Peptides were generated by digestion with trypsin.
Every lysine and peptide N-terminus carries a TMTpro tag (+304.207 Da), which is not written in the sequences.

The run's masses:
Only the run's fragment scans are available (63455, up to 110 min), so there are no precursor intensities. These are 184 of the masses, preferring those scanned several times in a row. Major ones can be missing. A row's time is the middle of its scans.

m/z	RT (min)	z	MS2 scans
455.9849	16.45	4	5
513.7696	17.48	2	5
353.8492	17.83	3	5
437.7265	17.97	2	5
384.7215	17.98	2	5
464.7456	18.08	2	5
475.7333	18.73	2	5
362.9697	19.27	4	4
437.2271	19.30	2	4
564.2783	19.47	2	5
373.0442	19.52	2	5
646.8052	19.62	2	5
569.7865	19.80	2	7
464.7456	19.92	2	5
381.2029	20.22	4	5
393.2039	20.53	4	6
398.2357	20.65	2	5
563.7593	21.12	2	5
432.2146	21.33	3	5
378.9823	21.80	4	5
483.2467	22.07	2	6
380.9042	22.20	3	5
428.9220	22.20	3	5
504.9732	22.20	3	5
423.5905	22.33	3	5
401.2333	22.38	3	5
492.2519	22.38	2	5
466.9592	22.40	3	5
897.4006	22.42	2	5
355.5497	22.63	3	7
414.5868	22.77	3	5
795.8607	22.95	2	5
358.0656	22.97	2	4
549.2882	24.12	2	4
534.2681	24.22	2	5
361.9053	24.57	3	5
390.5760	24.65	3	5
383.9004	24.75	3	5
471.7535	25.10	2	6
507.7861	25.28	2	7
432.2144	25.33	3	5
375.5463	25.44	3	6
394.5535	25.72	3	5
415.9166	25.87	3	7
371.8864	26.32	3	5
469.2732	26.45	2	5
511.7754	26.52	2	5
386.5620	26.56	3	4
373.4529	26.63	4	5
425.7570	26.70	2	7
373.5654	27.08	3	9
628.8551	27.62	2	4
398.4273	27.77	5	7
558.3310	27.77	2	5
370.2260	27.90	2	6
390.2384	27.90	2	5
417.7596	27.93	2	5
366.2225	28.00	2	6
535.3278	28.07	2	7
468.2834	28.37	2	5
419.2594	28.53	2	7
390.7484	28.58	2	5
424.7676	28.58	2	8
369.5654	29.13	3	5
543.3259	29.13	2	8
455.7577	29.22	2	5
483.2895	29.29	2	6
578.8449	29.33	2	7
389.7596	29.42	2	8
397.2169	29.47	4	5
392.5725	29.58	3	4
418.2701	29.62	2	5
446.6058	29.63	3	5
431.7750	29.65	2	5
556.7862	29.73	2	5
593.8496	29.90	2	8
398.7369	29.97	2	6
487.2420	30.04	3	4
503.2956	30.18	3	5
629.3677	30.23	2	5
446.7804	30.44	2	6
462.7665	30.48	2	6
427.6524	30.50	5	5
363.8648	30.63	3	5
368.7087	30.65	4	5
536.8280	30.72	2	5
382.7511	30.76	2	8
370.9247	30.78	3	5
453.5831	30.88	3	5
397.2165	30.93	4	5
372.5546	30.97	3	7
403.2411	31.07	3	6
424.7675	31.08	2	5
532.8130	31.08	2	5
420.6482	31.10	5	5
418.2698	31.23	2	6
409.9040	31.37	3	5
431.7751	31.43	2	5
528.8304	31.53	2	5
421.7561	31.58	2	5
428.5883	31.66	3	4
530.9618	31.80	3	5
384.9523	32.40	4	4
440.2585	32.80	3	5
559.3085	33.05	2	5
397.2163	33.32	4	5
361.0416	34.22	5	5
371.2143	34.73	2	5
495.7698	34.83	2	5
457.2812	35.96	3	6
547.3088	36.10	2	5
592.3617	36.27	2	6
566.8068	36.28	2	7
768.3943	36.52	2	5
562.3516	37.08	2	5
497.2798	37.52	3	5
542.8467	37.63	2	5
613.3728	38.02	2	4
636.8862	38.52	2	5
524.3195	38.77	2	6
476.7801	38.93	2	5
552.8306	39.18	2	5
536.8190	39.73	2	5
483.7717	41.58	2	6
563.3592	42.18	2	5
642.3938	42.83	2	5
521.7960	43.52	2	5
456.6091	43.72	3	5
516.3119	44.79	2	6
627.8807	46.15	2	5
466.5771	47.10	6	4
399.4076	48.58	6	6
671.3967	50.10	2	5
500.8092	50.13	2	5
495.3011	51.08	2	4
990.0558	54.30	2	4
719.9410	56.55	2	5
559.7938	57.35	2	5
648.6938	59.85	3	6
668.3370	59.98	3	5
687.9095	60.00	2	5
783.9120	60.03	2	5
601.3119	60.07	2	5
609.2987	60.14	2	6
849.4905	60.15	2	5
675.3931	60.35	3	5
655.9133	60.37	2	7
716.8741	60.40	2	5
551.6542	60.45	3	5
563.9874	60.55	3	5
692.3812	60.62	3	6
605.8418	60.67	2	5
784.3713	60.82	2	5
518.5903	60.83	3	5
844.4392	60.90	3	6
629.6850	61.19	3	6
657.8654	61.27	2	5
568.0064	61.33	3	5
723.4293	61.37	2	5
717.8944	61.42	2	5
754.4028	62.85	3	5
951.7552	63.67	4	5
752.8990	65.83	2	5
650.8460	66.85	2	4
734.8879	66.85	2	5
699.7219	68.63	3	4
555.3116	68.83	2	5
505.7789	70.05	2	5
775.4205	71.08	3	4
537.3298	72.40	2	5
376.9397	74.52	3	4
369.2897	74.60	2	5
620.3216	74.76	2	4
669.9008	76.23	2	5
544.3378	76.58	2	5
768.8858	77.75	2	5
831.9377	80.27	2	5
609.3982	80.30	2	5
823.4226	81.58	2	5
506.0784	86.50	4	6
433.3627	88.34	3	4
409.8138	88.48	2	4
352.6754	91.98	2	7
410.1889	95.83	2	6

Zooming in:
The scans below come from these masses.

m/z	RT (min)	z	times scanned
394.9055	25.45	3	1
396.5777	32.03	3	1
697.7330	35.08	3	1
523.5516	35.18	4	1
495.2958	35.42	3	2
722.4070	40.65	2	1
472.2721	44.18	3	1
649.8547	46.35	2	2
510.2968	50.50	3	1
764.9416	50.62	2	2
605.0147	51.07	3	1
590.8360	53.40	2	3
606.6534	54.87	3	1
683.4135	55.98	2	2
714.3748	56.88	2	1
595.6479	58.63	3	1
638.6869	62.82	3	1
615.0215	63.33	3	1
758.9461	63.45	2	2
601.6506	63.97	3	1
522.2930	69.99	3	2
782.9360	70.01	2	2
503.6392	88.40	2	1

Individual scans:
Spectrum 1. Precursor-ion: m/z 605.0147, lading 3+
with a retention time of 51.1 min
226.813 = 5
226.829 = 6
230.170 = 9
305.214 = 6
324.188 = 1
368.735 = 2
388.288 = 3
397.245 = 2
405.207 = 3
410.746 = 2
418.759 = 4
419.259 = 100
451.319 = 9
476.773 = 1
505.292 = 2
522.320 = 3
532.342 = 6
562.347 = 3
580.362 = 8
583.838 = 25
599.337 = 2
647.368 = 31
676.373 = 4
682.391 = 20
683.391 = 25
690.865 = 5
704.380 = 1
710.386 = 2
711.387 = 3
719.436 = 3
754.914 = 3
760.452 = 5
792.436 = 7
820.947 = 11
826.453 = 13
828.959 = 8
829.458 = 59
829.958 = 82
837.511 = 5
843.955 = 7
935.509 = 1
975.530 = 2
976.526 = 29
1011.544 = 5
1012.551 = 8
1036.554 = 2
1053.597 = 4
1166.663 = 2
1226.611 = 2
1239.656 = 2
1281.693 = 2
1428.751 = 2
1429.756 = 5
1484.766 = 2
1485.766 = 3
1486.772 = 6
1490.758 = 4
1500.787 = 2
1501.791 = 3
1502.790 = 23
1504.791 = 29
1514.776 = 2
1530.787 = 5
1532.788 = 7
Possible peptides:
  NLDITDTREK	99%
Fragment matches:
226.813 = 5 unknown
226.829 = 6 unknown
230.170 = 9 unknown
305.214 = 6 cleaved tag
324.188 = 1 unknown
368.735 = 2 y3 2+
388.288 = 3 unknown
397.245 = 2 unknown
405.207 = 3 unknown
410.746 = 2 y4-NH3 2+
418.759 = 4 unknown
419.259 = 100 b1
451.319 = 9 y1
476.773 = 1 y5 2+
505.292 = 2 unknown
522.320 = 3 unknown
532.342 = 6 b2
562.347 = 3 y2-H2O
580.362 = 8 y2
583.838 = 25 y7 2+
599.337 = 2 prec-NH3 3+
647.368 = 31 b3
676.373 = 4 unknown
682.391 = 20 unknown
683.391 = 25 unknown
690.865 = 5 unknown
704.380 = 1 unknown
710.386 = 2 unknown
711.387 = 3 unknown
719.436 = 3 y3-NH3
754.914 = 3 unknown
760.452 = 5 b4
792.436 = 7 unknown
820.947 = 11 unknown
826.453 = 13 unknown
828.959 = 8 unknown
829.458 = 59 unknown
829.958 = 82 unknown
837.511 = 5 y4
843.955 = 7 unknown
935.509 = 1 y5-NH3
975.530 = 2 unknown
976.526 = 29 b6
1011.544 = 5 unknown
1012.551 = 8 unknown
1036.554 = 2 y6-NH3
1053.597 = 4 unknown
1166.663 = 2 y7
1226.611 = 2 unknown
1239.656 = 2 unknown
1281.693 = 2 y8
1428.751 = 2 unknown
1429.756 = 5 unknown
1484.766 = 2 unknown
1485.766 = 3 unknown
1486.772 = 6 unknown
1490.758 = 4 unknown
1500.787 = 2 unknown
1501.791 = 3 unknown
1502.790 = 23 unknown
1504.791 = 29 unknown
1514.776 = 2 unknown
1530.787 = 5 unknown
1532.788 = 7 unknown

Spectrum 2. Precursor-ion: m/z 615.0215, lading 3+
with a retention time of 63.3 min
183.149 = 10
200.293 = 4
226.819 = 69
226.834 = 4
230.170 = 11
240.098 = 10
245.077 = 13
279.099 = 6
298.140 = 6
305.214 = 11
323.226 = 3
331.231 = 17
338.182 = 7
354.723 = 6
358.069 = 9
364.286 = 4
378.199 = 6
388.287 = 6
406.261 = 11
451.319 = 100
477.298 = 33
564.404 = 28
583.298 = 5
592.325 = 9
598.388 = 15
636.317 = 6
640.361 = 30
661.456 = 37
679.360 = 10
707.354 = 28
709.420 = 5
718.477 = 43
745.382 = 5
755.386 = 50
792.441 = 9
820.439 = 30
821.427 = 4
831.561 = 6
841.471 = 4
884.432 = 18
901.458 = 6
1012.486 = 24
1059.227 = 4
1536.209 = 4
Possible peptides:
  TAYDEQLGPIK	99%
Fragment matches:
183.149 = 10 unknown
200.293 = 4 unknown
226.819 = 69 unknown
226.834 = 4 unknown
230.170 = 11 unknown
240.098 = 10 unknown
245.077 = 13 internal-DE
279.099 = 6 internal-YD
298.140 = 6 unknown
305.214 = 11 cleaved tag
323.226 = 3 unknown
331.231 = 17 y3 2+
338.182 = 7 unknown
354.723 = 6 unknown
358.069 = 9 unknown
364.286 = 4 unknown
378.199 = 6 unknown
388.287 = 6 unknown
406.261 = 11 b1
451.319 = 100 y1
477.298 = 33 b2
564.404 = 28 y2
583.298 = 5 unknown
592.325 = 9 unknown
598.388 = 15 unknown
636.317 = 6 unknown
640.361 = 30 b3
661.456 = 37 y3
679.360 = 10 unknown
707.354 = 28 unknown
709.420 = 5 unknown
718.477 = 43 y4
745.382 = 5 unknown
755.386 = 50 b4
792.441 = 9 unknown
820.439 = 30 unknown
821.427 = 4 unknown
831.561 = 6 y5
841.471 = 4 unknown
884.432 = 18 b5
901.458 = 6 unknown
1012.486 = 24 b6
1059.227 = 4 unknown
1536.209 = 4 unknown

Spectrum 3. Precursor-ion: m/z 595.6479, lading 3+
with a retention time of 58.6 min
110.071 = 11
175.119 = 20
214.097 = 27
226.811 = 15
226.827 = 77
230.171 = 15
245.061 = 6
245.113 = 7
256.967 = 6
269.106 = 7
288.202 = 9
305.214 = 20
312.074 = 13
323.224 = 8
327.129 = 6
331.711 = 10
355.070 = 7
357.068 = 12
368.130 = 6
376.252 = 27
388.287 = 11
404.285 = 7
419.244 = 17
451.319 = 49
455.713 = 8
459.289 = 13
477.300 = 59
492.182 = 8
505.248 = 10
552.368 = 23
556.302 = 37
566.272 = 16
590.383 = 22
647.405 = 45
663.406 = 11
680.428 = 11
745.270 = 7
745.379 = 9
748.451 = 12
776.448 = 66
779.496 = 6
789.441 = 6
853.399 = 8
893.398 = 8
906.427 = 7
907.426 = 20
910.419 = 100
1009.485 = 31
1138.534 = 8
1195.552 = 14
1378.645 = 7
Possible peptides:
  ATLGEVGN(-nh3)AEHMLR	70%
Fragment matches:
110.071 = 11 H immonium
175.119 = 20 y1
214.097 = 27 unknown
226.811 = 15 unknown
226.827 = 77 unknown
230.171 = 15 unknown
245.061 = 6 unknown
245.113 = 7 unknown
256.967 = 6 unknown
269.106 = 7 internal-HM
288.202 = 9 y2
305.214 = 20 cleaved tag
312.074 = 13 unknown
323.224 = 8 unknown
327.129 = 6 unknown
331.711 = 10 unknown
355.070 = 7 unknown
357.068 = 12 unknown
368.130 = 6 unknown
376.252 = 27 b1
388.287 = 11 unknown
404.285 = 7 unknown
419.244 = 17 y3
451.319 = 49 unknown
455.713 = 8 y8 2+
459.289 = 13 b2-H2O
477.300 = 59 b2
492.182 = 8 unknown
505.248 = 10 y9 2+
552.368 = 23 unknown
556.302 = 37 y4
566.272 = 16 unknown
590.383 = 22 b3
647.405 = 45 b4
663.406 = 11 unknown
680.428 = 11 unknown
745.270 = 7 unknown
745.379 = 9 unknown
748.451 = 12 a5
776.448 = 66 b5
779.496 = 6 unknown
789.441 = 6 unknown
853.399 = 8 y7
893.398 = 8 y8-NH3
906.427 = 7 unknown
907.426 = 20 unknown
910.419 = 100 y8
1009.485 = 31 y9
1138.534 = 8 y10
1195.552 = 14 y11
1378.645 = 7 unknown

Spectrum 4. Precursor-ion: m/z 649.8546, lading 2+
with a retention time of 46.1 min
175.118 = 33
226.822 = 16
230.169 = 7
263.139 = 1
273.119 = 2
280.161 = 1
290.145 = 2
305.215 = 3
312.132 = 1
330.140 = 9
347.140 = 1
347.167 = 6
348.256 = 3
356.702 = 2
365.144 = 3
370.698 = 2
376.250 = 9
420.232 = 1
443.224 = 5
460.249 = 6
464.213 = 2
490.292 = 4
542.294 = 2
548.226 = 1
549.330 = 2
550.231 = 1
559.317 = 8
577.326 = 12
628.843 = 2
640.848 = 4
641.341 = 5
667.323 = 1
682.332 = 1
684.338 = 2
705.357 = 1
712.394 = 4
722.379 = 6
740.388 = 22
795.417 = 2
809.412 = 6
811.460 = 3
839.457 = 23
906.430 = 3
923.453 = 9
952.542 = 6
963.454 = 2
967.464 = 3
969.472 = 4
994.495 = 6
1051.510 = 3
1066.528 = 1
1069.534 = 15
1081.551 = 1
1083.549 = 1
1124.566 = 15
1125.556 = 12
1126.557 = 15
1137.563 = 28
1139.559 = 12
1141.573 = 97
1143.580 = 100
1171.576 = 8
Possible peptides:
  ANSYVIGDR	99%
Fragment matches:
175.118 = 33 y1
226.822 = 16 unknown
230.169 = 7 unknown
263.139 = 1 unknown
273.119 = 2 y2-NH3
280.161 = 1 y5 2+
290.145 = 2 y2
305.215 = 3 cleaved tag
312.132 = 1 unknown
330.140 = 9 y3-NH3
347.140 = 1 unknown
347.167 = 6 y3
348.256 = 3 a1
356.702 = 2 unknown
365.144 = 3 internal-NSY
370.698 = 2 unknown
376.250 = 9 b1
420.232 = 1 unknown
443.224 = 5 y4-NH3
460.249 = 6 y4
464.213 = 2 internal-NSYV
490.292 = 4 b2
542.294 = 2 y5-NH3
548.226 = 1 unknown
549.330 = 2 a3
550.231 = 1 unknown
559.317 = 8 y5
577.326 = 12 b3
628.843 = 2 unknown
640.848 = 4 prec-H2O 2+
641.341 = 5 prec-NH3 2+
667.323 = 1 unknown
682.332 = 1 unknown
684.338 = 2 unknown
705.357 = 1 y6-NH3
712.394 = 4 a4
722.379 = 6 y6
740.388 = 22 b4
795.417 = 2 unknown
809.412 = 6 y7
811.460 = 3 a5
839.457 = 23 b5
906.430 = 3 y8-NH3
923.453 = 9 y8
952.542 = 6 b6
963.454 = 2 unknown
967.464 = 3 unknown
969.472 = 4 unknown
994.495 = 6 unknown
1051.510 = 3 unknown
1066.528 = 1 unknown
1069.534 = 15 unknown
1081.551 = 1 unknown
1083.549 = 1 unknown
1124.566 = 15 unknown
1125.556 = 12 unknown
1126.557 = 15 unknown
1137.563 = 28 unknown
1139.559 = 12 unknown
1141.573 = 97 unknown
1143.580 = 100 unknown
1171.576 = 8 unknown

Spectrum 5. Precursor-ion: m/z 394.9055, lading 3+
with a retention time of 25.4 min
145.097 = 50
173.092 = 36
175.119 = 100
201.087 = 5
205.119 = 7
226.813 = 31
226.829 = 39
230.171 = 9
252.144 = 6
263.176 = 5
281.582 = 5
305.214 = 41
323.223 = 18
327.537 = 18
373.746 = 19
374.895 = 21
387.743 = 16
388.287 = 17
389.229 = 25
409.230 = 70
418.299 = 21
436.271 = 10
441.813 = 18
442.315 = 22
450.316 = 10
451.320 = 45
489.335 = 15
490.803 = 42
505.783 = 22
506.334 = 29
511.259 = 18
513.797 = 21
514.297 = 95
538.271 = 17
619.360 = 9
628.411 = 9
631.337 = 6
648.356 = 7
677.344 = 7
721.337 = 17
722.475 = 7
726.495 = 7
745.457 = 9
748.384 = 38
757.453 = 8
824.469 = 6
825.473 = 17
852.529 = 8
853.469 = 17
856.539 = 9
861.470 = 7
Possible peptides:
  LAREPHR	99%
Fragment matches:
145.097 = 50 unknown
173.092 = 36 unknown
175.119 = 100 y1
201.087 = 5 unknown
205.119 = 7 y3 2+
226.813 = 31 unknown
226.829 = 39 unknown
230.171 = 9 unknown
252.144 = 6 unknown
263.176 = 5 unknown
281.582 = 5 unknown
305.214 = 41 cleaved tag
323.223 = 18 b3 2+
327.537 = 18 unknown
373.746 = 19 unknown
374.895 = 21 unknown
387.743 = 16 b4 2+
388.287 = 17 unknown
389.229 = 25 prec-NH3 3+
409.230 = 70 y3
418.299 = 21 b1
436.271 = 10 b5 2+
441.813 = 18 unknown
442.315 = 22 unknown
450.316 = 10 unknown
451.320 = 45 unknown
489.335 = 15 b2
490.803 = 42 unknown
505.783 = 22 unknown
506.334 = 29 unknown
511.259 = 18 unknown
513.797 = 21 unknown
514.297 = 95 unknown
538.271 = 17 y4
619.360 = 9 unknown
628.411 = 9 b3-NH3
631.337 = 6 unknown
648.356 = 7 unknown
677.344 = 7 y5-NH3
721.337 = 17 unknown
722.475 = 7 unknown
726.495 = 7 unknown
745.457 = 9 unknown
748.384 = 38 y6-NH3
757.453 = 8 b4-NH3
824.469 = 6 unknown
825.473 = 17 unknown
852.529 = 8 unknown
853.469 = 17 unknown
856.539 = 9 unknown
861.470 = 7 unknown

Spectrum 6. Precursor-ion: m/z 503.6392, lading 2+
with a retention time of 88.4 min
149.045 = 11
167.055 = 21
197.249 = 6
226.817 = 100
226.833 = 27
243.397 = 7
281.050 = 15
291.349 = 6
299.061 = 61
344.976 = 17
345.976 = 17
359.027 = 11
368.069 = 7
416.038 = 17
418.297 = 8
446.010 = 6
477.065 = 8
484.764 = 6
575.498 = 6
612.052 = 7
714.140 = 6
Possible peptides: no peptide assigned

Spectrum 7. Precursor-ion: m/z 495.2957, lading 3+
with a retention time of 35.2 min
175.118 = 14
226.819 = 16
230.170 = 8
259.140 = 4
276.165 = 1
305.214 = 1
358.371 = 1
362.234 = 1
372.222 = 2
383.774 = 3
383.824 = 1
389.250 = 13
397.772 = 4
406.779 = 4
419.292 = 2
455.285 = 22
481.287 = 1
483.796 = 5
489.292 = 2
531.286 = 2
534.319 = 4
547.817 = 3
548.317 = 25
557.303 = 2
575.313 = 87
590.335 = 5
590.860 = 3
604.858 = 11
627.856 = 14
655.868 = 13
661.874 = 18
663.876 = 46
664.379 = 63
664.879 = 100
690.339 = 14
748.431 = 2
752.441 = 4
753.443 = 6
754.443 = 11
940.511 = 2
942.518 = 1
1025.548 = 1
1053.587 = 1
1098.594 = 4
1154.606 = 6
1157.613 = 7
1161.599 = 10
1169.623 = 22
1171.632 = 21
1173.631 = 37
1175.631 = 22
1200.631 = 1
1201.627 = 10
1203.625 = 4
Possible peptides:
  GKN(deam)GELTR	99%
Fragment matches:
175.118 = 14 y1
226.819 = 16 unknown
230.170 = 8 unknown
259.140 = 4 y2-NH3
276.165 = 1 y2
305.214 = 1 cleaved tag
358.371 = 1 unknown
362.234 = 1 b1
372.222 = 2 y3-NH3
383.774 = 3 unknown
383.824 = 1 unknown
389.250 = 13 y3
397.772 = 4 b2 2+
406.779 = 4 unknown
419.292 = 2 unknown
455.285 = 22 b3 2+
481.287 = 1 unknown
483.796 = 5 b4 2+
489.292 = 2 prec-H2O 3+
531.286 = 2 unknown
534.319 = 4 unknown
547.817 = 3 unknown
548.317 = 25 b5 2+
557.303 = 2 y5-H2O
575.313 = 87 y5
590.335 = 5 unknown
590.860 = 3 unknown
604.858 = 11 b6 2+
627.856 = 14 unknown
655.868 = 13 unknown
661.874 = 18 unknown
663.876 = 46 unknown
664.379 = 63 unknown
664.879 = 100 unknown
690.339 = 14 y6
748.431 = 2 unknown
752.441 = 4 unknown
753.443 = 6 unknown
754.443 = 11 unknown
940.511 = 2 unknown
942.518 = 1 unknown
1025.548 = 1 unknown
1053.587 = 1 unknown
1098.594 = 4 unknown
1154.606 = 6 unknown
1157.613 = 7 unknown
1161.599 = 10 unknown
1169.623 = 22 unknown
1171.632 = 21 unknown
1173.631 = 37 unknown
1175.631 = 22 unknown
1200.631 = 1 unknown
1201.627 = 10 unknown
1203.625 = 4 unknown

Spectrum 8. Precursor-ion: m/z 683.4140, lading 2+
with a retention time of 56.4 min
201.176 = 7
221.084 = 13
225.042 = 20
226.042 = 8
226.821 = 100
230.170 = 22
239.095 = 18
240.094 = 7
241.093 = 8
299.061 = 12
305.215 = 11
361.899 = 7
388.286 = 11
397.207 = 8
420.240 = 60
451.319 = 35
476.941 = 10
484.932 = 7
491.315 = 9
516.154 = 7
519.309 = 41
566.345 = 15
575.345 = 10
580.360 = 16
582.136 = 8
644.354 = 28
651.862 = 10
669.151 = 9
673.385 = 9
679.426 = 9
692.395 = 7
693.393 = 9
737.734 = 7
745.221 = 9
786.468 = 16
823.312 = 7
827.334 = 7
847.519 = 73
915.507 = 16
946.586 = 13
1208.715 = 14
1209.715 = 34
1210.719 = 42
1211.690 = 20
Possible peptides:
  DVPGIEK	75%
Fragment matches:
201.176 = 7 unknown
221.084 = 13 unknown
225.042 = 20 unknown
226.042 = 8 unknown
226.821 = 100 unknown
230.170 = 22 unknown
239.095 = 18 unknown
240.094 = 7 unknown
241.093 = 8 unknown
299.061 = 12 unknown
305.215 = 11 cleaved tag
361.899 = 7 unknown
388.286 = 11 unknown
397.207 = 8 internal-PGIE
420.240 = 60 b1
451.319 = 35 y1
476.941 = 10 unknown
484.932 = 7 unknown
491.315 = 9 a2
516.154 = 7 unknown
519.309 = 41 b2
566.345 = 15 unknown
575.345 = 10 unknown
580.360 = 16 y2
582.136 = 8 unknown
644.354 = 28 unknown
651.862 = 10 unknown
669.151 = 9 unknown
673.385 = 9 b4
679.426 = 9 unknown
692.395 = 7 unknown
693.393 = 9 unknown
737.734 = 7 unknown
745.221 = 9 unknown
786.468 = 16 b5
823.312 = 7 unknown
827.334 = 7 unknown
847.519 = 73 y5
915.507 = 16 b6
946.586 = 13 y6
1208.715 = 14 unknown
1209.715 = 34 unknown
1210.719 = 42 unknown
1211.690 = 20 unknown

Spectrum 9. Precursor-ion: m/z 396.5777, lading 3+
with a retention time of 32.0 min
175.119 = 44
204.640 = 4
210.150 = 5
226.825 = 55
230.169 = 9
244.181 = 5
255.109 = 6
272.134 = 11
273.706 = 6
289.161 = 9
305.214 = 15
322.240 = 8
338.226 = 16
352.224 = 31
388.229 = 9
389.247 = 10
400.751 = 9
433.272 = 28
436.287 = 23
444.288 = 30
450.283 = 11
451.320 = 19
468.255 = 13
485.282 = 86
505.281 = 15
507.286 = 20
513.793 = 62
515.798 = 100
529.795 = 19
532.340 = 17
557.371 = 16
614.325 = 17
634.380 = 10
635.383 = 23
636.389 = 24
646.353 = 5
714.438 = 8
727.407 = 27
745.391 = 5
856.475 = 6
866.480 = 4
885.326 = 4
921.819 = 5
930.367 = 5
Possible peptides:
  RIEPVNR	99%
Fragment matches:
175.119 = 44 y1
204.640 = 4 unknown
210.150 = 5 unknown
226.825 = 55 unknown
230.169 = 9 unknown
244.181 = 5 unknown
255.109 = 6 unknown
272.134 = 11 y2-NH3
273.706 = 6 unknown
289.161 = 9 y2
305.214 = 15 cleaved tag
322.240 = 8 unknown
338.226 = 16 unknown
352.224 = 31 b3 2+
388.229 = 9 y3
389.247 = 10 unknown
400.751 = 9 b4 2+
433.272 = 28 unknown
436.287 = 23 unknown
444.288 = 30 unknown
450.283 = 11 b5 2+
451.320 = 19 unknown
468.255 = 13 y4-NH3
485.282 = 86 y4
505.281 = 15 unknown
507.286 = 20 unknown
513.793 = 62 unknown
515.798 = 100 unknown
529.795 = 19 unknown
532.340 = 17 unknown
557.371 = 16 b2-NH3
614.325 = 17 y5
634.380 = 10 unknown
635.383 = 23 unknown
636.389 = 24 unknown
646.353 = 5 unknown
714.438 = 8 unknown
727.407 = 27 y6
745.391 = 5 unknown
856.475 = 6 unknown
866.480 = 4 unknown
885.326 = 4 unknown
921.819 = 5 unknown
930.367 = 5 unknown

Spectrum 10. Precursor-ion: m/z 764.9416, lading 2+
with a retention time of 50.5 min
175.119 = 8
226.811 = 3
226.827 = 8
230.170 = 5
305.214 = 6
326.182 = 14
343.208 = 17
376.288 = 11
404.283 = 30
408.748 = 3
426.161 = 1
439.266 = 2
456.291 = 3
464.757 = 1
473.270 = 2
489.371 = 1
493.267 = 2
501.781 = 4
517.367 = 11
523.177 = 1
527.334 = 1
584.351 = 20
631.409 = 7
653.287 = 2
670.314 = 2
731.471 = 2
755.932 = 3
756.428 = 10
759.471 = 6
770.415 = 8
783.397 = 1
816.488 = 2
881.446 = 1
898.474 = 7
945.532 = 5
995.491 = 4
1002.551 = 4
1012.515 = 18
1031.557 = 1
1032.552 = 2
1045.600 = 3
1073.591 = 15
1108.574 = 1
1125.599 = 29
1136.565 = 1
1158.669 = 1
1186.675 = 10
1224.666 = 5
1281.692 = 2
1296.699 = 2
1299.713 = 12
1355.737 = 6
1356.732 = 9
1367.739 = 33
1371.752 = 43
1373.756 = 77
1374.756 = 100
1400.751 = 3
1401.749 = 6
Possible peptides:
  VINQGEGAIPAR	99%
Fragment matches:
175.119 = 8 y1
226.811 = 3 unknown
226.827 = 8 unknown
230.170 = 5 unknown
305.214 = 6 cleaved tag
326.182 = 14 y3-NH3
343.208 = 17 y3
376.288 = 11 a1
404.283 = 30 b1
408.748 = 3 unknown
426.161 = 1 unknown
439.266 = 2 y4-NH3
456.291 = 3 y4
464.757 = 1 unknown
473.270 = 2 unknown
489.371 = 1 a2
493.267 = 2 unknown
501.781 = 4 unknown
517.367 = 11 b2
523.177 = 1 unknown
527.334 = 1 y5
584.351 = 20 y6
631.409 = 7 b3
653.287 = 2 unknown
670.314 = 2 unknown
731.471 = 2 a4
755.932 = 3 prec-H2O 2+
756.428 = 10 prec-NH3 2+
759.471 = 6 b4
770.415 = 8 y8
783.397 = 1 unknown
816.488 = 2 b5
881.446 = 1 y9-NH3
898.474 = 7 y9
945.532 = 5 b6
995.491 = 4 y10-NH3
1002.551 = 4 b7
1012.515 = 18 y10
1031.557 = 1 unknown
1032.552 = 2 unknown
1045.600 = 3 a8
1073.591 = 15 b8
1108.574 = 1 y11-NH3
1125.599 = 29 y11
1136.565 = 1 unknown
1158.669 = 1 unknown
1186.675 = 10 b9
1224.666 = 5 unknown
1281.692 = 2 unknown
1296.699 = 2 unknown
1299.713 = 12 unknown
1355.737 = 6 unknown
1356.732 = 9 unknown
1367.739 = 33 unknown
1371.752 = 43 unknown
1373.756 = 77 unknown
1374.756 = 100 unknown
1400.751 = 3 unknown
1401.749 = 6 unknown

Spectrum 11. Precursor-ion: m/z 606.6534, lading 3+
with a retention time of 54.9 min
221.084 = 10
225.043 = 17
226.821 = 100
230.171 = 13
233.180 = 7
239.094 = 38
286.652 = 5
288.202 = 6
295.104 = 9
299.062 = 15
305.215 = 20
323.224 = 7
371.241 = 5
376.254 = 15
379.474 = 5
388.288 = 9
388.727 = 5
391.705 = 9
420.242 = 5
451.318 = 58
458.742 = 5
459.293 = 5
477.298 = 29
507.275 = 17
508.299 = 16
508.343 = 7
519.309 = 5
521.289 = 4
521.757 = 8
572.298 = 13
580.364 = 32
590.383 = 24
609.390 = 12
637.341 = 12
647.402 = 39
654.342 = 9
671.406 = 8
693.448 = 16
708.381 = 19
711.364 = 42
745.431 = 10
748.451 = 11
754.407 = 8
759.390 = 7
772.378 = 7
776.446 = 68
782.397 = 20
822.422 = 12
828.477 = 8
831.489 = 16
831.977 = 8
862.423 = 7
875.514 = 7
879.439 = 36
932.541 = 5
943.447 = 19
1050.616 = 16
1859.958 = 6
Possible peptides:
  ATLGEVGNAEHM(ox)LR	99%
Fragment matches:
221.084 = 10 unknown
225.043 = 17 unknown
226.821 = 100 unknown
230.171 = 13 unknown
233.180 = 7 unknown
239.094 = 38 unknown
286.652 = 5 y4 2+
288.202 = 6 y2
295.104 = 9 unknown
299.062 = 15 unknown
305.215 = 20 cleaved tag
323.224 = 7 unknown
371.241 = 5 y3-CH4SO
376.254 = 15 b1
379.474 = 5 unknown
388.288 = 9 unknown
388.727 = 5 unknown
391.705 = 9 unknown
420.242 = 5 unknown
451.318 = 58 unknown
458.742 = 5 unknown
459.293 = 5 b2-H2O
477.298 = 29 b2
507.275 = 17 unknown
508.299 = 16 y4-CH4SO
508.343 = 7 unknown
519.309 = 5 unknown
521.289 = 4 unknown
521.757 = 8 y9 2+
572.298 = 13 y4
580.364 = 32 unknown
590.383 = 24 b3
609.390 = 12 unknown
637.341 = 12 y5-CH4SO
647.402 = 39 b4
654.342 = 9 unknown
671.406 = 8 unknown
693.448 = 16 unknown
708.381 = 19 y6-CH4SO
711.364 = 42 unknown
745.431 = 10 unknown
748.451 = 11 a5
754.407 = 8 unknown
759.390 = 7 unknown
772.378 = 7 y6
776.446 = 68 b5
782.397 = 20 unknown
822.422 = 12 b13 2+
828.477 = 8 unknown
831.489 = 16 unknown
831.977 = 8 unknown
862.423 = 7 unknown
875.514 = 7 b6
879.439 = 36 y8-CH4SO
932.541 = 5 b7
943.447 = 19 y8
1050.616 = 16 unknown
1859.958 = 6 unknown

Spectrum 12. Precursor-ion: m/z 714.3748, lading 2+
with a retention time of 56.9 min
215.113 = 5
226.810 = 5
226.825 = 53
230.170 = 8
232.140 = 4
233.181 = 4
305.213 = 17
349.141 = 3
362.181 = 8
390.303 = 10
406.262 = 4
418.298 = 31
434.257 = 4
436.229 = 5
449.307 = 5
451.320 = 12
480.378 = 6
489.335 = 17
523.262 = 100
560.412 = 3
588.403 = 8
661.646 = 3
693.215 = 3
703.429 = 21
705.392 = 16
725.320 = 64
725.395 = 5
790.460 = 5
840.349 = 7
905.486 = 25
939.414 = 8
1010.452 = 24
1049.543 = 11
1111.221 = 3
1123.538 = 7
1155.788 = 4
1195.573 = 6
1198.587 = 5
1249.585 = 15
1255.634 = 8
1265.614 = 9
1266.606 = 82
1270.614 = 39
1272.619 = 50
Possible peptides:
  LAVDSDSGFGR	99%
Fragment matches:
215.113 = 5 y2-NH3
226.810 = 5 unknown
226.825 = 53 unknown
230.170 = 8 unknown
232.140 = 4 y2
233.181 = 4 unknown
305.213 = 17 cleaved tag
349.141 = 3 unknown
362.181 = 8 y3-NH3
390.303 = 10 a1
406.262 = 4 unknown
418.298 = 31 b1
434.257 = 4 unknown
436.229 = 5 y4
449.307 = 5 unknown
451.320 = 12 unknown
480.378 = 6 unknown
489.335 = 17 b2
523.262 = 100 y5
560.412 = 3 a3
588.403 = 8 b3
661.646 = 3 unknown
693.215 = 3 unknown
703.429 = 21 b4
705.392 = 16 unknown
725.320 = 64 y7
725.395 = 5 unknown
790.460 = 5 b5
840.349 = 7 y8
905.486 = 25 b6
939.414 = 8 y9
1010.452 = 24 y10
1049.543 = 11 b8
1111.221 = 3 unknown
1123.538 = 7 unknown
1155.788 = 4 unknown
1195.573 = 6 unknown
1198.587 = 5 unknown
1249.585 = 15 unknown
1255.634 = 8 unknown
1265.614 = 9 unknown
1266.606 = 82 unknown
1270.614 = 39 unknown
1272.619 = 50 unknown

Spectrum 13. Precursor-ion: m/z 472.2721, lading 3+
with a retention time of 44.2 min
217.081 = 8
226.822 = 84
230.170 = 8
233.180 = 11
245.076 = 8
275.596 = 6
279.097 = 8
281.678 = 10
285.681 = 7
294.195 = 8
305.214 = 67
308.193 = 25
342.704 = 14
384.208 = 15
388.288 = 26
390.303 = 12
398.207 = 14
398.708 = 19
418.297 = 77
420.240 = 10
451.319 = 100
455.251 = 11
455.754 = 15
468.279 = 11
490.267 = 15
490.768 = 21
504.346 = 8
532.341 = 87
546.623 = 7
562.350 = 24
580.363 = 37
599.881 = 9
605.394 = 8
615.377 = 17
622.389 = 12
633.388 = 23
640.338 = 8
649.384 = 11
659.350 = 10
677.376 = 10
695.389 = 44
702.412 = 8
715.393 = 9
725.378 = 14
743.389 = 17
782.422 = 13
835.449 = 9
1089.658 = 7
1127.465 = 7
Possible peptides:
  LNTSDEK	99%
Fragment matches:
217.081 = 8 internal-DE-CO
226.822 = 84 unknown
230.170 = 8 unknown
233.180 = 11 unknown
245.076 = 8 internal-DE
275.596 = 6 unknown
279.097 = 8 unknown
281.678 = 10 y2-H2O 2+
285.681 = 7 unknown
294.195 = 8 unknown
305.214 = 67 cleaved tag
308.193 = 25 unknown
342.704 = 14 unknown
384.208 = 15 unknown
388.288 = 26 unknown
390.303 = 12 a1
398.207 = 14 unknown
398.708 = 19 unknown
418.297 = 77 b1
420.240 = 10 unknown
451.319 = 100 y1
455.251 = 11 unknown
455.754 = 15 unknown
468.279 = 11 unknown
490.267 = 15 unknown
490.768 = 21 unknown
504.346 = 8 a2
532.341 = 87 b2
546.623 = 7 unknown
562.350 = 24 y2-H2O
580.363 = 37 y2
599.881 = 9 unknown
605.394 = 8 a3
615.377 = 17 b3-H2O
622.389 = 12 unknown
633.388 = 23 b3
640.338 = 8 unknown
649.384 = 11 unknown
659.350 = 10 unknown
677.376 = 10 y3-H2O
695.389 = 44 y3
702.412 = 8 b4-H2O
715.393 = 9 unknown
725.378 = 14 unknown
743.389 = 17 unknown
782.422 = 13 y4
835.449 = 9 b5
1089.658 = 7 unknown
1127.465 = 7 unknown

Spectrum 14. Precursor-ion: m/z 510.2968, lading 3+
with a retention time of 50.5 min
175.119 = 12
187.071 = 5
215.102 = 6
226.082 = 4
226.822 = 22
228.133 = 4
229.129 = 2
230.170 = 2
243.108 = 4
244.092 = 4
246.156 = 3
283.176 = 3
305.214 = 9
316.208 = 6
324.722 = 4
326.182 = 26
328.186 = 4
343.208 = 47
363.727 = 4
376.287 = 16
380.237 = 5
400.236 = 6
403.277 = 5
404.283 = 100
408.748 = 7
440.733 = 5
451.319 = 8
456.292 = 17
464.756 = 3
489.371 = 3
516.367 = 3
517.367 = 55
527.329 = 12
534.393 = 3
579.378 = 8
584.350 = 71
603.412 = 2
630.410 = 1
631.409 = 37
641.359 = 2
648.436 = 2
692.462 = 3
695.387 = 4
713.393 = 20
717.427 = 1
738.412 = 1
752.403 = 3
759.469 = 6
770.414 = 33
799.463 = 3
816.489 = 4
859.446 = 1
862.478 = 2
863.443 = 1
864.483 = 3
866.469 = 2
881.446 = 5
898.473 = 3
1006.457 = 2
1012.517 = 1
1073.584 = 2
The same neutral mass as scan 10, in a different charge state and at about the same time. Recurring here: scan 10's y1, y3, y4, y5, y6, y8, y9 and y10.
Possible peptides:
  VINQGEGAIPAR	99%
Fragment matches:
175.119 = 12 y1
187.071 = 5 internal-GE
215.102 = 6 unknown
226.082 = 4 internal-GEG-H2O
226.822 = 22 unknown
228.133 = 4 internal-IN
229.129 = 2 y2-NH3
230.170 = 2 unknown
243.108 = 4 internal-NQ
244.092 = 4 internal-GEG
246.156 = 3 y2
283.176 = 3 unknown
305.214 = 9 cleaved tag
316.208 = 6 unknown
324.722 = 4 unknown
326.182 = 26 y3-NH3
328.186 = 4 unknown
343.208 = 47 y3
363.727 = 4 unknown
376.287 = 16 a1
380.237 = 5 unknown
400.236 = 6 unknown
403.277 = 5 unknown
404.283 = 100 b1
408.748 = 7 unknown
440.733 = 5 y9-H2O 2+
451.319 = 8 unknown
456.292 = 17 y4
464.756 = 3 unknown
489.371 = 3 a2
516.367 = 3 unknown
517.367 = 55 b2
527.329 = 12 y5
534.393 = 3 unknown
579.378 = 8 unknown
584.350 = 71 y6
603.412 = 2 a3
630.410 = 1 unknown
631.409 = 37 b3
641.359 = 2 unknown
648.436 = 2 unknown
692.462 = 3 unknown
695.387 = 4 y7-H2O
713.393 = 20 y7
717.427 = 1 unknown
738.412 = 1 unknown
752.403 = 3 y8-H2O
759.469 = 6 b4
770.414 = 33 y8
799.463 = 3 b5-NH3
816.489 = 4 b5
859.446 = 1 unknown
862.478 = 2 unknown
863.443 = 1 unknown
864.483 = 3 unknown
866.469 = 2 unknown
881.446 = 5 y9-NH3
898.473 = 3 y9
1006.457 = 2 unknown
1012.517 = 1 y10
1073.584 = 2 b8

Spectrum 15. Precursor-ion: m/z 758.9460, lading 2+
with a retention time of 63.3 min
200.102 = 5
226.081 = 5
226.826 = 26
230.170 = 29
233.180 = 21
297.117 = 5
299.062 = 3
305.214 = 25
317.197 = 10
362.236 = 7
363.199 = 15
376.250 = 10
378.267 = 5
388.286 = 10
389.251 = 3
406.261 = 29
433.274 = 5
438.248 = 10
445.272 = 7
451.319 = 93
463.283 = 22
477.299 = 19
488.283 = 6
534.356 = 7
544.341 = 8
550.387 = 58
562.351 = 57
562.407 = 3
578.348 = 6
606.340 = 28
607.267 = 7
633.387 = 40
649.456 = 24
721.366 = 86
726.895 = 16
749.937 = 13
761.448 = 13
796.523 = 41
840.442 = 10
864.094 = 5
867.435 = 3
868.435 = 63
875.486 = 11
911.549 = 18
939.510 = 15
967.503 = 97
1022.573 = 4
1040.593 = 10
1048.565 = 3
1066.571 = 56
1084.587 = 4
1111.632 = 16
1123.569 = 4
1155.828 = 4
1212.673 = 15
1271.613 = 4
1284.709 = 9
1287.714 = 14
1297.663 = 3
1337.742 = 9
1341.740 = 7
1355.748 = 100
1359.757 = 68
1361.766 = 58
Possible peptides:
  TAEDFVVK	99%
Fragment matches:
200.102 = 5 unknown
226.081 = 5 unknown
226.826 = 26 unknown
230.170 = 29 unknown
233.180 = 21 unknown
297.117 = 5 unknown
299.062 = 3 unknown
305.214 = 25 cleaved tag
317.197 = 10 unknown
362.236 = 7 unknown
363.199 = 15 unknown
376.250 = 10 unknown
378.267 = 5 a1
388.286 = 10 unknown
389.251 = 3 unknown
406.261 = 29 b1
433.274 = 5 unknown
438.248 = 10 unknown
445.272 = 7 unknown
451.319 = 93 y1
463.283 = 22 unknown
477.299 = 19 b2
488.283 = 6 unknown
534.356 = 7 unknown
544.341 = 8 unknown
550.387 = 58 y2
562.351 = 57 unknown
562.407 = 3 unknown
578.348 = 6 a3
606.340 = 28 b3
607.267 = 7 unknown
633.387 = 40 unknown
649.456 = 24 y3
721.366 = 86 b4
726.895 = 16 unknown
749.937 = 13 prec-H2O 2+
761.448 = 13 unknown
796.523 = 41 y4
840.442 = 10 a5
864.094 = 5 unknown
867.435 = 3 unknown
868.435 = 63 b5
875.486 = 11 unknown
911.549 = 18 y5
939.510 = 15 a6
967.503 = 97 b6
1022.573 = 4 y6-H2O
1040.593 = 10 y6
1048.565 = 3 b7-H2O
1066.571 = 56 b7
1084.587 = 4 unknown
1111.632 = 16 y7
1123.569 = 4 unknown
1155.828 = 4 unknown
1212.673 = 15 unknown
1271.613 = 4 unknown
1284.709 = 9 unknown
1287.714 = 14 unknown
1297.663 = 3 unknown
1337.742 = 9 unknown
1341.740 = 7 unknown
1355.748 = 100 unknown
1359.757 = 68 unknown
1361.766 = 58 unknown

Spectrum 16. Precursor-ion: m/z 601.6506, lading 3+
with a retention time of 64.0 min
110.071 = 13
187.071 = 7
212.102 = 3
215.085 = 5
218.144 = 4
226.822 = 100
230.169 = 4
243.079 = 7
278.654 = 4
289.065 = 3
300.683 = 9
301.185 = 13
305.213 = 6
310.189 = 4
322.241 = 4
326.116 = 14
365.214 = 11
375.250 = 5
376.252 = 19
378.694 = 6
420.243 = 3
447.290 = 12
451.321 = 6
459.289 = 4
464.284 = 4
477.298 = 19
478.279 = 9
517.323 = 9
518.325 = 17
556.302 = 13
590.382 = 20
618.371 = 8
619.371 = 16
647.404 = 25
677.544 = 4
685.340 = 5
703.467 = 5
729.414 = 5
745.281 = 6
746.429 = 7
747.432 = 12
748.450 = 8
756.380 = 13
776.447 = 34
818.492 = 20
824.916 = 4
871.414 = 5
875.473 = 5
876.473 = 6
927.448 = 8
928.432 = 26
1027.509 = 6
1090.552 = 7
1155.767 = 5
Against scan 11, this peptide measures about 15.01 Da lighter. The peaks in common include scan 11's b1, b2, b3, b4 and b5. Shifted by that mass: that scan's y8 to 928.432.
Possible peptides:
  ATLGEVGN(deam)AEHMLR	99%
Fragment matches:
110.071 = 13 H immonium
187.071 = 7 unknown
212.102 = 3 unknown
215.085 = 5 unknown
218.144 = 4 unknown
226.822 = 100 unknown
230.169 = 4 unknown
243.079 = 7 unknown
278.654 = 4 y4 2+
289.065 = 3 unknown
300.683 = 9 unknown
301.185 = 13 unknown
305.213 = 6 cleaved tag
310.189 = 4 unknown
322.241 = 4 unknown
326.116 = 14 unknown
365.214 = 11 unknown
375.250 = 5 unknown
376.252 = 19 b1
378.694 = 6 y6 2+
420.243 = 3 unknown
447.290 = 12 unknown
451.321 = 6 unknown
459.289 = 4 b2-H2O
464.284 = 4 unknown
477.298 = 19 b2
478.279 = 9 unknown
517.323 = 9 unknown
518.325 = 17 unknown
556.302 = 13 y4
590.382 = 20 b3
618.371 = 8 unknown
619.371 = 16 unknown
647.404 = 25 b4
677.544 = 4 unknown
685.340 = 5 y5
703.467 = 5 unknown
729.414 = 5 unknown
745.281 = 6 unknown
746.429 = 7 unknown
747.432 = 12 unknown
748.450 = 8 a5
756.380 = 13 y6
776.447 = 34 b5
818.492 = 20 unknown
824.916 = 4 unknown
871.414 = 5 y7
875.473 = 5 unknown
876.473 = 6 unknown
927.448 = 8 unknown
928.432 = 26 y8
1027.509 = 6 unknown
1090.552 = 7 unknown
1155.767 = 5 unknown

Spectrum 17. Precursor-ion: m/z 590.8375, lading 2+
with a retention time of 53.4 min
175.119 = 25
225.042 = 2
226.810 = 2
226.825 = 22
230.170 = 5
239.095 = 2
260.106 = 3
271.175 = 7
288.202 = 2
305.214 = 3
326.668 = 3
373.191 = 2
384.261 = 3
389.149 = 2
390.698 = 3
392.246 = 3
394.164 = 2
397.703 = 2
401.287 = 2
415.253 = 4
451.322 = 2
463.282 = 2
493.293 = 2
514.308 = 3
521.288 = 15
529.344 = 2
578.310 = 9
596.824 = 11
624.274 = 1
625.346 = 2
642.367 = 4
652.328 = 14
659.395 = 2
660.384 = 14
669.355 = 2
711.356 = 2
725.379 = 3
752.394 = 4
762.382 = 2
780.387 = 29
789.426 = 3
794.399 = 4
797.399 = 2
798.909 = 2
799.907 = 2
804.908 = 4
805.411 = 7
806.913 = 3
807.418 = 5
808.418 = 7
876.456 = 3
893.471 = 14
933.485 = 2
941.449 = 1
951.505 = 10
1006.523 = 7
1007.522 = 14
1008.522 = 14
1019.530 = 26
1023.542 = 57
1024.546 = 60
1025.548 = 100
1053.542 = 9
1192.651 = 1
Possible peptides:
  SEMQIIR	99%
Fragment matches:
175.119 = 25 y1
225.042 = 2 unknown
226.810 = 2 unknown
226.825 = 22 unknown
230.170 = 5 unknown
239.095 = 2 unknown
260.106 = 3 unknown
271.175 = 7 y2-NH3
288.202 = 2 y2
305.214 = 3 cleaved tag
326.668 = 3 unknown
373.191 = 2 internal-MQI
384.261 = 3 y3-NH3
389.149 = 2 internal-EMQ
390.698 = 3 unknown
392.246 = 3 b1
394.164 = 2 unknown
397.703 = 2 unknown
401.287 = 2 y3
415.253 = 4 unknown
451.322 = 2 unknown
463.282 = 2 unknown
493.293 = 2 a2
514.308 = 3 unknown
521.288 = 15 b2
529.344 = 2 y4
578.310 = 9 unknown
596.824 = 11 unknown
624.274 = 1 unknown
625.346 = 2 unknown
642.367 = 4 unknown
652.328 = 14 b3
659.395 = 2 unknown
660.384 = 14 y5
669.355 = 2 unknown
711.356 = 2 unknown
725.379 = 3 unknown
752.394 = 4 a4
762.382 = 2 b4-H2O
780.387 = 29 b4
789.426 = 3 y6
794.399 = 4 unknown
797.399 = 2 unknown
798.909 = 2 unknown
799.907 = 2 unknown
804.908 = 4 unknown
805.411 = 7 unknown
806.913 = 3 unknown
807.418 = 5 unknown
808.418 = 7 unknown
876.456 = 3 unknown
893.471 = 14 b5
933.485 = 2 unknown
941.449 = 1 unknown
951.505 = 10 unknown
1006.523 = 7 unknown
1007.522 = 14 unknown
1008.522 = 14 unknown
1019.530 = 26 unknown
1023.542 = 57 unknown
1024.546 = 60 unknown
1025.548 = 100 unknown
1053.542 = 9 unknown
1192.651 = 1 unknown

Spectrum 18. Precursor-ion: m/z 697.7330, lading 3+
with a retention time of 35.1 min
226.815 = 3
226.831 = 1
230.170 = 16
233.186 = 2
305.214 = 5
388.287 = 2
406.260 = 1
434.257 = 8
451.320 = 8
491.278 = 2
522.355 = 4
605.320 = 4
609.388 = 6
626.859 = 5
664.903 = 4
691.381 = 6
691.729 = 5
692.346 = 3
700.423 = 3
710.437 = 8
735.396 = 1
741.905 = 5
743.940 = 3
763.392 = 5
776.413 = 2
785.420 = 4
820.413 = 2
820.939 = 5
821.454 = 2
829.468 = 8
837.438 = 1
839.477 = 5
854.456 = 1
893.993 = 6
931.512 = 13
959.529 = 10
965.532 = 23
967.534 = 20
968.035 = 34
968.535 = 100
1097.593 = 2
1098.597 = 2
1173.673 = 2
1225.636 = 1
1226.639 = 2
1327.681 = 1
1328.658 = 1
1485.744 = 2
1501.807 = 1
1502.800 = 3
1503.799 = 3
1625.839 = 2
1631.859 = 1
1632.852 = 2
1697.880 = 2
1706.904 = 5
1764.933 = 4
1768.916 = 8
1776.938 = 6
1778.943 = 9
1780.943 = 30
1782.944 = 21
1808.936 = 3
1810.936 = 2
Possible peptides:
  EGNSAGKETSAK	99%
Fragment matches:
226.815 = 3 unknown
226.831 = 1 unknown
230.170 = 16 unknown
233.186 = 2 unknown
305.214 = 5 cleaved tag
388.287 = 2 unknown
406.260 = 1 a1
434.257 = 8 b1
451.320 = 8 y1
491.278 = 2 b2
522.355 = 4 y2
605.320 = 4 b3
609.388 = 6 y3
626.859 = 5 b7 2+
664.903 = 4 y7 2+
691.381 = 6 b8 2+
691.729 = 5 prec-H2O 3+
692.346 = 3 b4
700.423 = 3 y8 2+
710.437 = 8 y4
735.396 = 1 a5
741.905 = 5 b9 2+
743.940 = 3 y9 2+
763.392 = 5 b5
776.413 = 2 b10-H2O 2+
785.420 = 4 b10 2+
820.413 = 2 b6
820.939 = 5 b11 2+
821.454 = 2 unknown
829.468 = 8 y11 2+
837.438 = 1 unknown
839.477 = 5 y5
854.456 = 1 unknown
893.993 = 6 unknown
931.512 = 13 unknown
959.529 = 10 unknown
965.532 = 23 unknown
967.534 = 20 unknown
968.035 = 34 unknown
968.535 = 100 unknown
1097.593 = 2 unknown
1098.597 = 2 unknown
1173.673 = 2 unknown
1225.636 = 1 unknown
1226.639 = 2 unknown
1327.681 = 1 unknown
1328.658 = 1 unknown
1485.744 = 2 unknown
1501.807 = 1 unknown
1502.800 = 3 unknown
1503.799 = 3 unknown
1625.839 = 2 unknown
1631.859 = 1 unknown
1632.852 = 2 unknown
1697.880 = 2 unknown
1706.904 = 5 unknown
1764.933 = 4 unknown
1768.916 = 8 unknown
1776.938 = 6 unknown
1778.943 = 9 unknown
1780.943 = 30 unknown
1782.944 = 21 unknown
1808.936 = 3 unknown
1810.936 = 2 unknown

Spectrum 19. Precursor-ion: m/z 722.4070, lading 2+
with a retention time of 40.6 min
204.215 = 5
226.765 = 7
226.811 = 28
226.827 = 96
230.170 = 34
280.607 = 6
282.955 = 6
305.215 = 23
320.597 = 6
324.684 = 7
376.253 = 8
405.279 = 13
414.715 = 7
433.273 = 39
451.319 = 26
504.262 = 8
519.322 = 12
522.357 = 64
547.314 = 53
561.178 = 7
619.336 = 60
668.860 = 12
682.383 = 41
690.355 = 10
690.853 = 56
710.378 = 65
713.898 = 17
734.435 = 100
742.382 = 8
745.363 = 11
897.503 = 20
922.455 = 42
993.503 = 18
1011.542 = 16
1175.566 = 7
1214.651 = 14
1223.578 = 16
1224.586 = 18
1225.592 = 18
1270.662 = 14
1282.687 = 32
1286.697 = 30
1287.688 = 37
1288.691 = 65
Possible peptides:
  QNYPDAK	98%
Fragment matches:
204.215 = 5 unknown
226.765 = 7 unknown
226.811 = 28 unknown
226.827 = 96 unknown
230.170 = 34 unknown
280.607 = 6 unknown
282.955 = 6 unknown
305.215 = 23 cleaved tag
320.597 = 6 unknown
324.684 = 7 unknown
376.253 = 8 unknown
405.279 = 13 a1
414.715 = 7 unknown
433.273 = 39 b1
451.319 = 26 y1
504.262 = 8 unknown
519.322 = 12 a2
522.357 = 64 y2
547.314 = 53 b2
561.178 = 7 unknown
619.336 = 60 unknown
668.860 = 12 unknown
682.383 = 41 a3
690.355 = 10 unknown
690.853 = 56 unknown
710.378 = 65 b3
713.898 = 17 prec-NH3 2+
734.435 = 100 y4
742.382 = 8 unknown
745.363 = 11 unknown
897.503 = 20 y5
922.455 = 42 b5
993.503 = 18 b6
1011.542 = 16 y6
1175.566 = 7 unknown
1214.651 = 14 unknown
1223.578 = 16 unknown
1224.586 = 18 unknown
1225.592 = 18 unknown
1270.662 = 14 unknown
1282.687 = 32 unknown
1286.697 = 30 unknown
1287.688 = 37 unknown
1288.691 = 65 unknown

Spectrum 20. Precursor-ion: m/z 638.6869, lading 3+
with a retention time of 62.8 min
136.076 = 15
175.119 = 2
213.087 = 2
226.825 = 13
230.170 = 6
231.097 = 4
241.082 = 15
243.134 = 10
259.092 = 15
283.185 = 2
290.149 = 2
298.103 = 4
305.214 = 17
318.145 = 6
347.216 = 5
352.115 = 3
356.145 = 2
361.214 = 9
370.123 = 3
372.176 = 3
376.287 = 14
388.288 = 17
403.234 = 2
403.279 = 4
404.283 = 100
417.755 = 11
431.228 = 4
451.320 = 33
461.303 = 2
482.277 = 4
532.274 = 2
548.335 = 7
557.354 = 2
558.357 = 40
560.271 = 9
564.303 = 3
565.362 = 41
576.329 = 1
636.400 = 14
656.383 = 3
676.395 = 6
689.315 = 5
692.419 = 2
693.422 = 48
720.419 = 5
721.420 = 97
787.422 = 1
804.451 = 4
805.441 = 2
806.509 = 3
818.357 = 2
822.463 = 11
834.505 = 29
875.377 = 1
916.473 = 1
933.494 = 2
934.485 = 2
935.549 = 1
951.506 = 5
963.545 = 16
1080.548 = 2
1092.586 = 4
Possible peptides:
  VPGYLEEEGANK	99%
Fragment matches:
136.076 = 15 Y immonium
175.119 = 2 unknown
213.087 = 2 unknown
226.825 = 13 unknown
230.170 = 6 unknown
231.097 = 4 internal-EE-CO
241.082 = 15 internal-EE-H2O
243.134 = 10 internal-LE
259.092 = 15 internal-EE
283.185 = 2 y2 2+
290.149 = 2 unknown
298.103 = 4 unknown
305.214 = 17 cleaved tag
318.145 = 6 internal-PGY
347.216 = 5 y4 2+
352.115 = 3 unknown
356.145 = 2 unknown
361.214 = 9 unknown
370.123 = 3 unknown
372.176 = 3 internal-LEE
376.287 = 14 a1
388.288 = 17 unknown
403.234 = 2 unknown
403.279 = 4 unknown
404.283 = 100 b1
417.755 = 11 unknown
431.228 = 4 internal-PGYL
451.320 = 33 y1
461.303 = 2 unknown
482.277 = 4 unknown
532.274 = 2 unknown
548.335 = 7 y2-NH3
557.354 = 2 unknown
558.357 = 40 b3
560.271 = 9 internal-PGYLE
564.303 = 3 unknown
565.362 = 41 y2
576.329 = 1 unknown
636.400 = 14 y3
656.383 = 3 unknown
676.395 = 6 y4-NH3
689.315 = 5 internal-PGYLEE
692.419 = 2 unknown
693.422 = 48 y4
720.419 = 5 unknown
721.420 = 97 b4
787.422 = 1 unknown
804.451 = 4 y5-H2O
805.441 = 2 y5-NH3
806.509 = 3 a5
818.357 = 2 unknown
822.463 = 11 y5
834.505 = 29 b5
875.377 = 1 unknown
916.473 = 1 unknown
933.494 = 2 y6-H2O
934.485 = 2 y6-NH3
935.549 = 1 a6
951.506 = 5 y6
963.545 = 16 b6
1080.548 = 2 y7
1092.586 = 4 b7

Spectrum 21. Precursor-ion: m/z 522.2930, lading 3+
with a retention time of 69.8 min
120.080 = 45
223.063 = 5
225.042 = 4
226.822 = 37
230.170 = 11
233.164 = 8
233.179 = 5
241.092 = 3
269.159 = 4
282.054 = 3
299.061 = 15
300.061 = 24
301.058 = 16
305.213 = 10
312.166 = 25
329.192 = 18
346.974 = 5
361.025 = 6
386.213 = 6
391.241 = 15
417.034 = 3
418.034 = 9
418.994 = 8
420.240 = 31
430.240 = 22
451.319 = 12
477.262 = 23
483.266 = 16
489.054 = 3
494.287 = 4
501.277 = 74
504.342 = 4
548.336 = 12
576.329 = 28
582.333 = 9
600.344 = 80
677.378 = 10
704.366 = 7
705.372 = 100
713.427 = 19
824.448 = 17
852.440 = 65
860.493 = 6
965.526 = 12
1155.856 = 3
Possible peptides:
  N(deam)GVEFIVATPGR	99%
Fragment matches:
120.080 = 45 F immonium
223.063 = 5 unknown
225.042 = 4 unknown
226.822 = 37 unknown
230.170 = 11 unknown
233.164 = 8 unknown
233.179 = 5 unknown
241.092 = 3 unknown
269.159 = 4 unknown
282.054 = 3 unknown
299.061 = 15 unknown
300.061 = 24 unknown
301.058 = 16 unknown
305.213 = 10 cleaved tag
312.166 = 25 y3-NH3
329.192 = 18 y3
346.974 = 5 unknown
361.025 = 6 unknown
386.213 = 6 unknown
391.241 = 15 unknown
417.034 = 3 unknown
418.034 = 9 unknown
418.994 = 8 unknown
420.240 = 31 b1
430.240 = 22 y4
451.319 = 12 unknown
477.262 = 23 b2
483.266 = 16 y5-H2O
489.054 = 3 unknown
494.287 = 4 unknown
501.277 = 74 y5
504.342 = 4 unknown
548.336 = 12 a3
576.329 = 28 b3
582.333 = 9 y6-H2O
600.344 = 80 y6
677.378 = 10 a4
704.366 = 7 unknown
705.372 = 100 b4
713.427 = 19 y7
824.448 = 17 a5
852.440 = 65 b5
860.493 = 6 y8
965.526 = 12 b6
1155.856 = 3 unknown

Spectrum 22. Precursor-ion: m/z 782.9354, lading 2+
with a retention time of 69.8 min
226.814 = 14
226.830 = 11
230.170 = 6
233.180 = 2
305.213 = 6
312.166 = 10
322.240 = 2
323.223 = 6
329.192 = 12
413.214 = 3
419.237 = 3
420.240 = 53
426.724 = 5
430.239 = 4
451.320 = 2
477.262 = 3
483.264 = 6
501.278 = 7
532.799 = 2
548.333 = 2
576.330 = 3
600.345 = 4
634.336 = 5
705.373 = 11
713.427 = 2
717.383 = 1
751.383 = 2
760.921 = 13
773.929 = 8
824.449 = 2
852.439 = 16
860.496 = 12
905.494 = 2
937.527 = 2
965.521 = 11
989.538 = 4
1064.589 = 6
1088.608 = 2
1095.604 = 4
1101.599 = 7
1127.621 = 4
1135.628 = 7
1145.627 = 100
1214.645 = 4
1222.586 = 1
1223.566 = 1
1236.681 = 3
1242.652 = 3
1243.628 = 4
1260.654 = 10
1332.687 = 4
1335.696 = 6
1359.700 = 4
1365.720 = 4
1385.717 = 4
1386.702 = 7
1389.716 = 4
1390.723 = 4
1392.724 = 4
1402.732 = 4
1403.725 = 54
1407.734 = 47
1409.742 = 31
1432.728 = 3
The same neutral mass as scan 21, at another charge and at about the same time. Recurring here: scan 21's b5, b6, y3, y4, y5, y6, y7 and y8.
Possible peptides:
  N(deam)GVEFIVATPGR	99%
Fragment matches:
226.814 = 14 unknown
226.830 = 11 unknown
230.170 = 6 unknown
233.180 = 2 unknown
305.213 = 6 cleaved tag
312.166 = 10 y3-NH3
322.240 = 2 unknown
323.223 = 6 unknown
329.192 = 12 y3
413.214 = 3 y4-NH3
419.237 = 3 unknown
420.240 = 53 b1
426.724 = 5 unknown
430.239 = 4 y4
451.320 = 2 unknown
477.262 = 3 b2
483.264 = 6 y5-H2O
501.278 = 7 y5
532.799 = 2 unknown
548.333 = 2 a3
576.330 = 3 b3
600.345 = 4 y6
634.336 = 5 unknown
705.373 = 11 b4
713.427 = 2 y7
717.383 = 1 unknown
751.383 = 2 unknown
760.921 = 13 unknown
773.929 = 8 prec-H2O 2+
824.449 = 2 a5
852.439 = 16 b5
860.496 = 12 y8
905.494 = 2 unknown
937.527 = 2 a6
965.521 = 11 b6
989.538 = 4 y9
1064.589 = 6 b7
1088.608 = 2 y10
1095.604 = 4 unknown
1101.599 = 7 unknown
1127.621 = 4 y11-H2O
1135.628 = 7 b8
1145.627 = 100 y11
1214.645 = 4 unknown
1222.586 = 1 unknown
1223.566 = 1 unknown
1236.681 = 3 b9
1242.652 = 3 unknown
1243.628 = 4 unknown
1260.654 = 10 unknown
1332.687 = 4 unknown
1335.696 = 6 unknown
1359.700 = 4 unknown
1365.720 = 4 unknown
1385.717 = 4 unknown
1386.702 = 7 unknown
1389.716 = 4 unknown
1390.723 = 4 unknown
1392.724 = 4 unknown
1402.732 = 4 unknown
1403.725 = 54 unknown
1407.734 = 47 unknown
1409.742 = 31 unknown
1432.728 = 3 unknown

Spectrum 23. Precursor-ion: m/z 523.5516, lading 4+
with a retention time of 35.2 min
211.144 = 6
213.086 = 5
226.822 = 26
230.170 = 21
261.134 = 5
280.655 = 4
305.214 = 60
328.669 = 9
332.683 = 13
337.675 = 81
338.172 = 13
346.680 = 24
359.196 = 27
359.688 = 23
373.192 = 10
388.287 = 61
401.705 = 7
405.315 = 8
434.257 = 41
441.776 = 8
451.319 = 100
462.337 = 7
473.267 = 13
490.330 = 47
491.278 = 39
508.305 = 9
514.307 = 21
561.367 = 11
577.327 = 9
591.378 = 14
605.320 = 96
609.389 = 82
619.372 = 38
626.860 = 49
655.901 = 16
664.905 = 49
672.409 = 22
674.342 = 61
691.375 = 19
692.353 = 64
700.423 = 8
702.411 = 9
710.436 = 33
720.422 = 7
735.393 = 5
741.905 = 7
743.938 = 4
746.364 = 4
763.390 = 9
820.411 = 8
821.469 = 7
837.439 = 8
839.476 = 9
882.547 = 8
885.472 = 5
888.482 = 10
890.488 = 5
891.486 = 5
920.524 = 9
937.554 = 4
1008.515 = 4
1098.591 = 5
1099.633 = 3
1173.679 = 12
The same neutral mass as scan 18, at another charge and at about the same time. Recurring here: that scan's b9 2+, y1, y3, y4, y5, y7 2+, y8 2+ and y9 2+.
Possible peptides:
  EGNSAGKETSAK	99%
Fragment matches:
211.144 = 6 unknown
213.086 = 5 unknown
226.822 = 26 unknown
230.170 = 21 unknown
261.134 = 5 unknown
280.655 = 4 unknown
305.214 = 60 cleaved tag
328.669 = 9 unknown
332.683 = 13 unknown
337.675 = 81 unknown
338.172 = 13 unknown
346.680 = 24 unknown
359.196 = 27 unknown
359.688 = 23 unknown
373.192 = 10 unknown
388.287 = 61 unknown
401.705 = 7 unknown
405.315 = 8 unknown
434.257 = 41 b1
441.776 = 8 unknown
451.319 = 100 y1
462.337 = 7 internal-GK-CO
473.267 = 13 b2-H2O
490.330 = 47 internal-GK
491.278 = 39 b2
508.305 = 9 unknown
514.307 = 21 unknown
561.367 = 11 internal-AGK
577.327 = 9 a3
591.378 = 14 y3-H2O
605.320 = 96 b3
609.389 = 82 y3
619.372 = 38 internal-GKE
626.860 = 49 b7 2+
655.901 = 16 y7-H2O 2+
664.905 = 49 y7 2+
672.409 = 22 unknown
674.342 = 61 b4-H2O
691.375 = 19 b8 2+
692.353 = 64 b4
700.423 = 8 y8 2+
702.411 = 9 unknown
710.436 = 33 y4
720.422 = 7 internal-GKET
735.393 = 5 a5
741.905 = 7 b9 2+
743.938 = 4 y9 2+
746.364 = 4 b5-NH3
763.390 = 9 b5
820.411 = 8 b6
821.469 = 7 y5-H2O
837.439 = 8 unknown
839.476 = 9 y5
882.547 = 8 unknown
885.472 = 5 unknown
888.482 = 10 unknown
890.488 = 5 unknown
891.486 = 5 unknown
920.524 = 9 unknown
937.554 = 4 unknown
1008.515 = 4 unknown
1098.591 = 5 unknown
1099.633 = 3 unknown
1173.679 = 12 unknown

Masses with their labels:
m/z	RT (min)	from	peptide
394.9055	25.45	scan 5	LAREPHR
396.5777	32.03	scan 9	RIEPVNR
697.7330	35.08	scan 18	EGNSAGKETSAK
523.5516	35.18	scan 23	EGNSAGKETSAK
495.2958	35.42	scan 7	GKN(deam)GELTR
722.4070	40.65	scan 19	QNYPDAK
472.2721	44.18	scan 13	LNTSDEK
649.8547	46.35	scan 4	ANSYVIGDR
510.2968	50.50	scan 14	VINQGEGAIPAR
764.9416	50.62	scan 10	VINQGEGAIPAR
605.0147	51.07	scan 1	NLDITDTREK
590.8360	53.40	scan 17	SEMQIIR
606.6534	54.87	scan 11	ATLGEVGNAEHM(ox)LR
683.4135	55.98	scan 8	DVPGIEK (uncertain)
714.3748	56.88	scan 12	LAVDSDSGFGR
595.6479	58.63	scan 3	ATLGEVGN(-nh3)AEHMLR (uncertain)
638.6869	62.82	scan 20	VPGYLEEEGANK
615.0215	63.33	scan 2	TAYDEQLGPIK
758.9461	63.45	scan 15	TAEDFVVK
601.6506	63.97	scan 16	ATLGEVGN(deam)AEHMLR
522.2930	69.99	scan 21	N(deam)GVEFIVATPGR
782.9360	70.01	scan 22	N(deam)GVEFIVATPGR
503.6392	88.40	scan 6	unassigned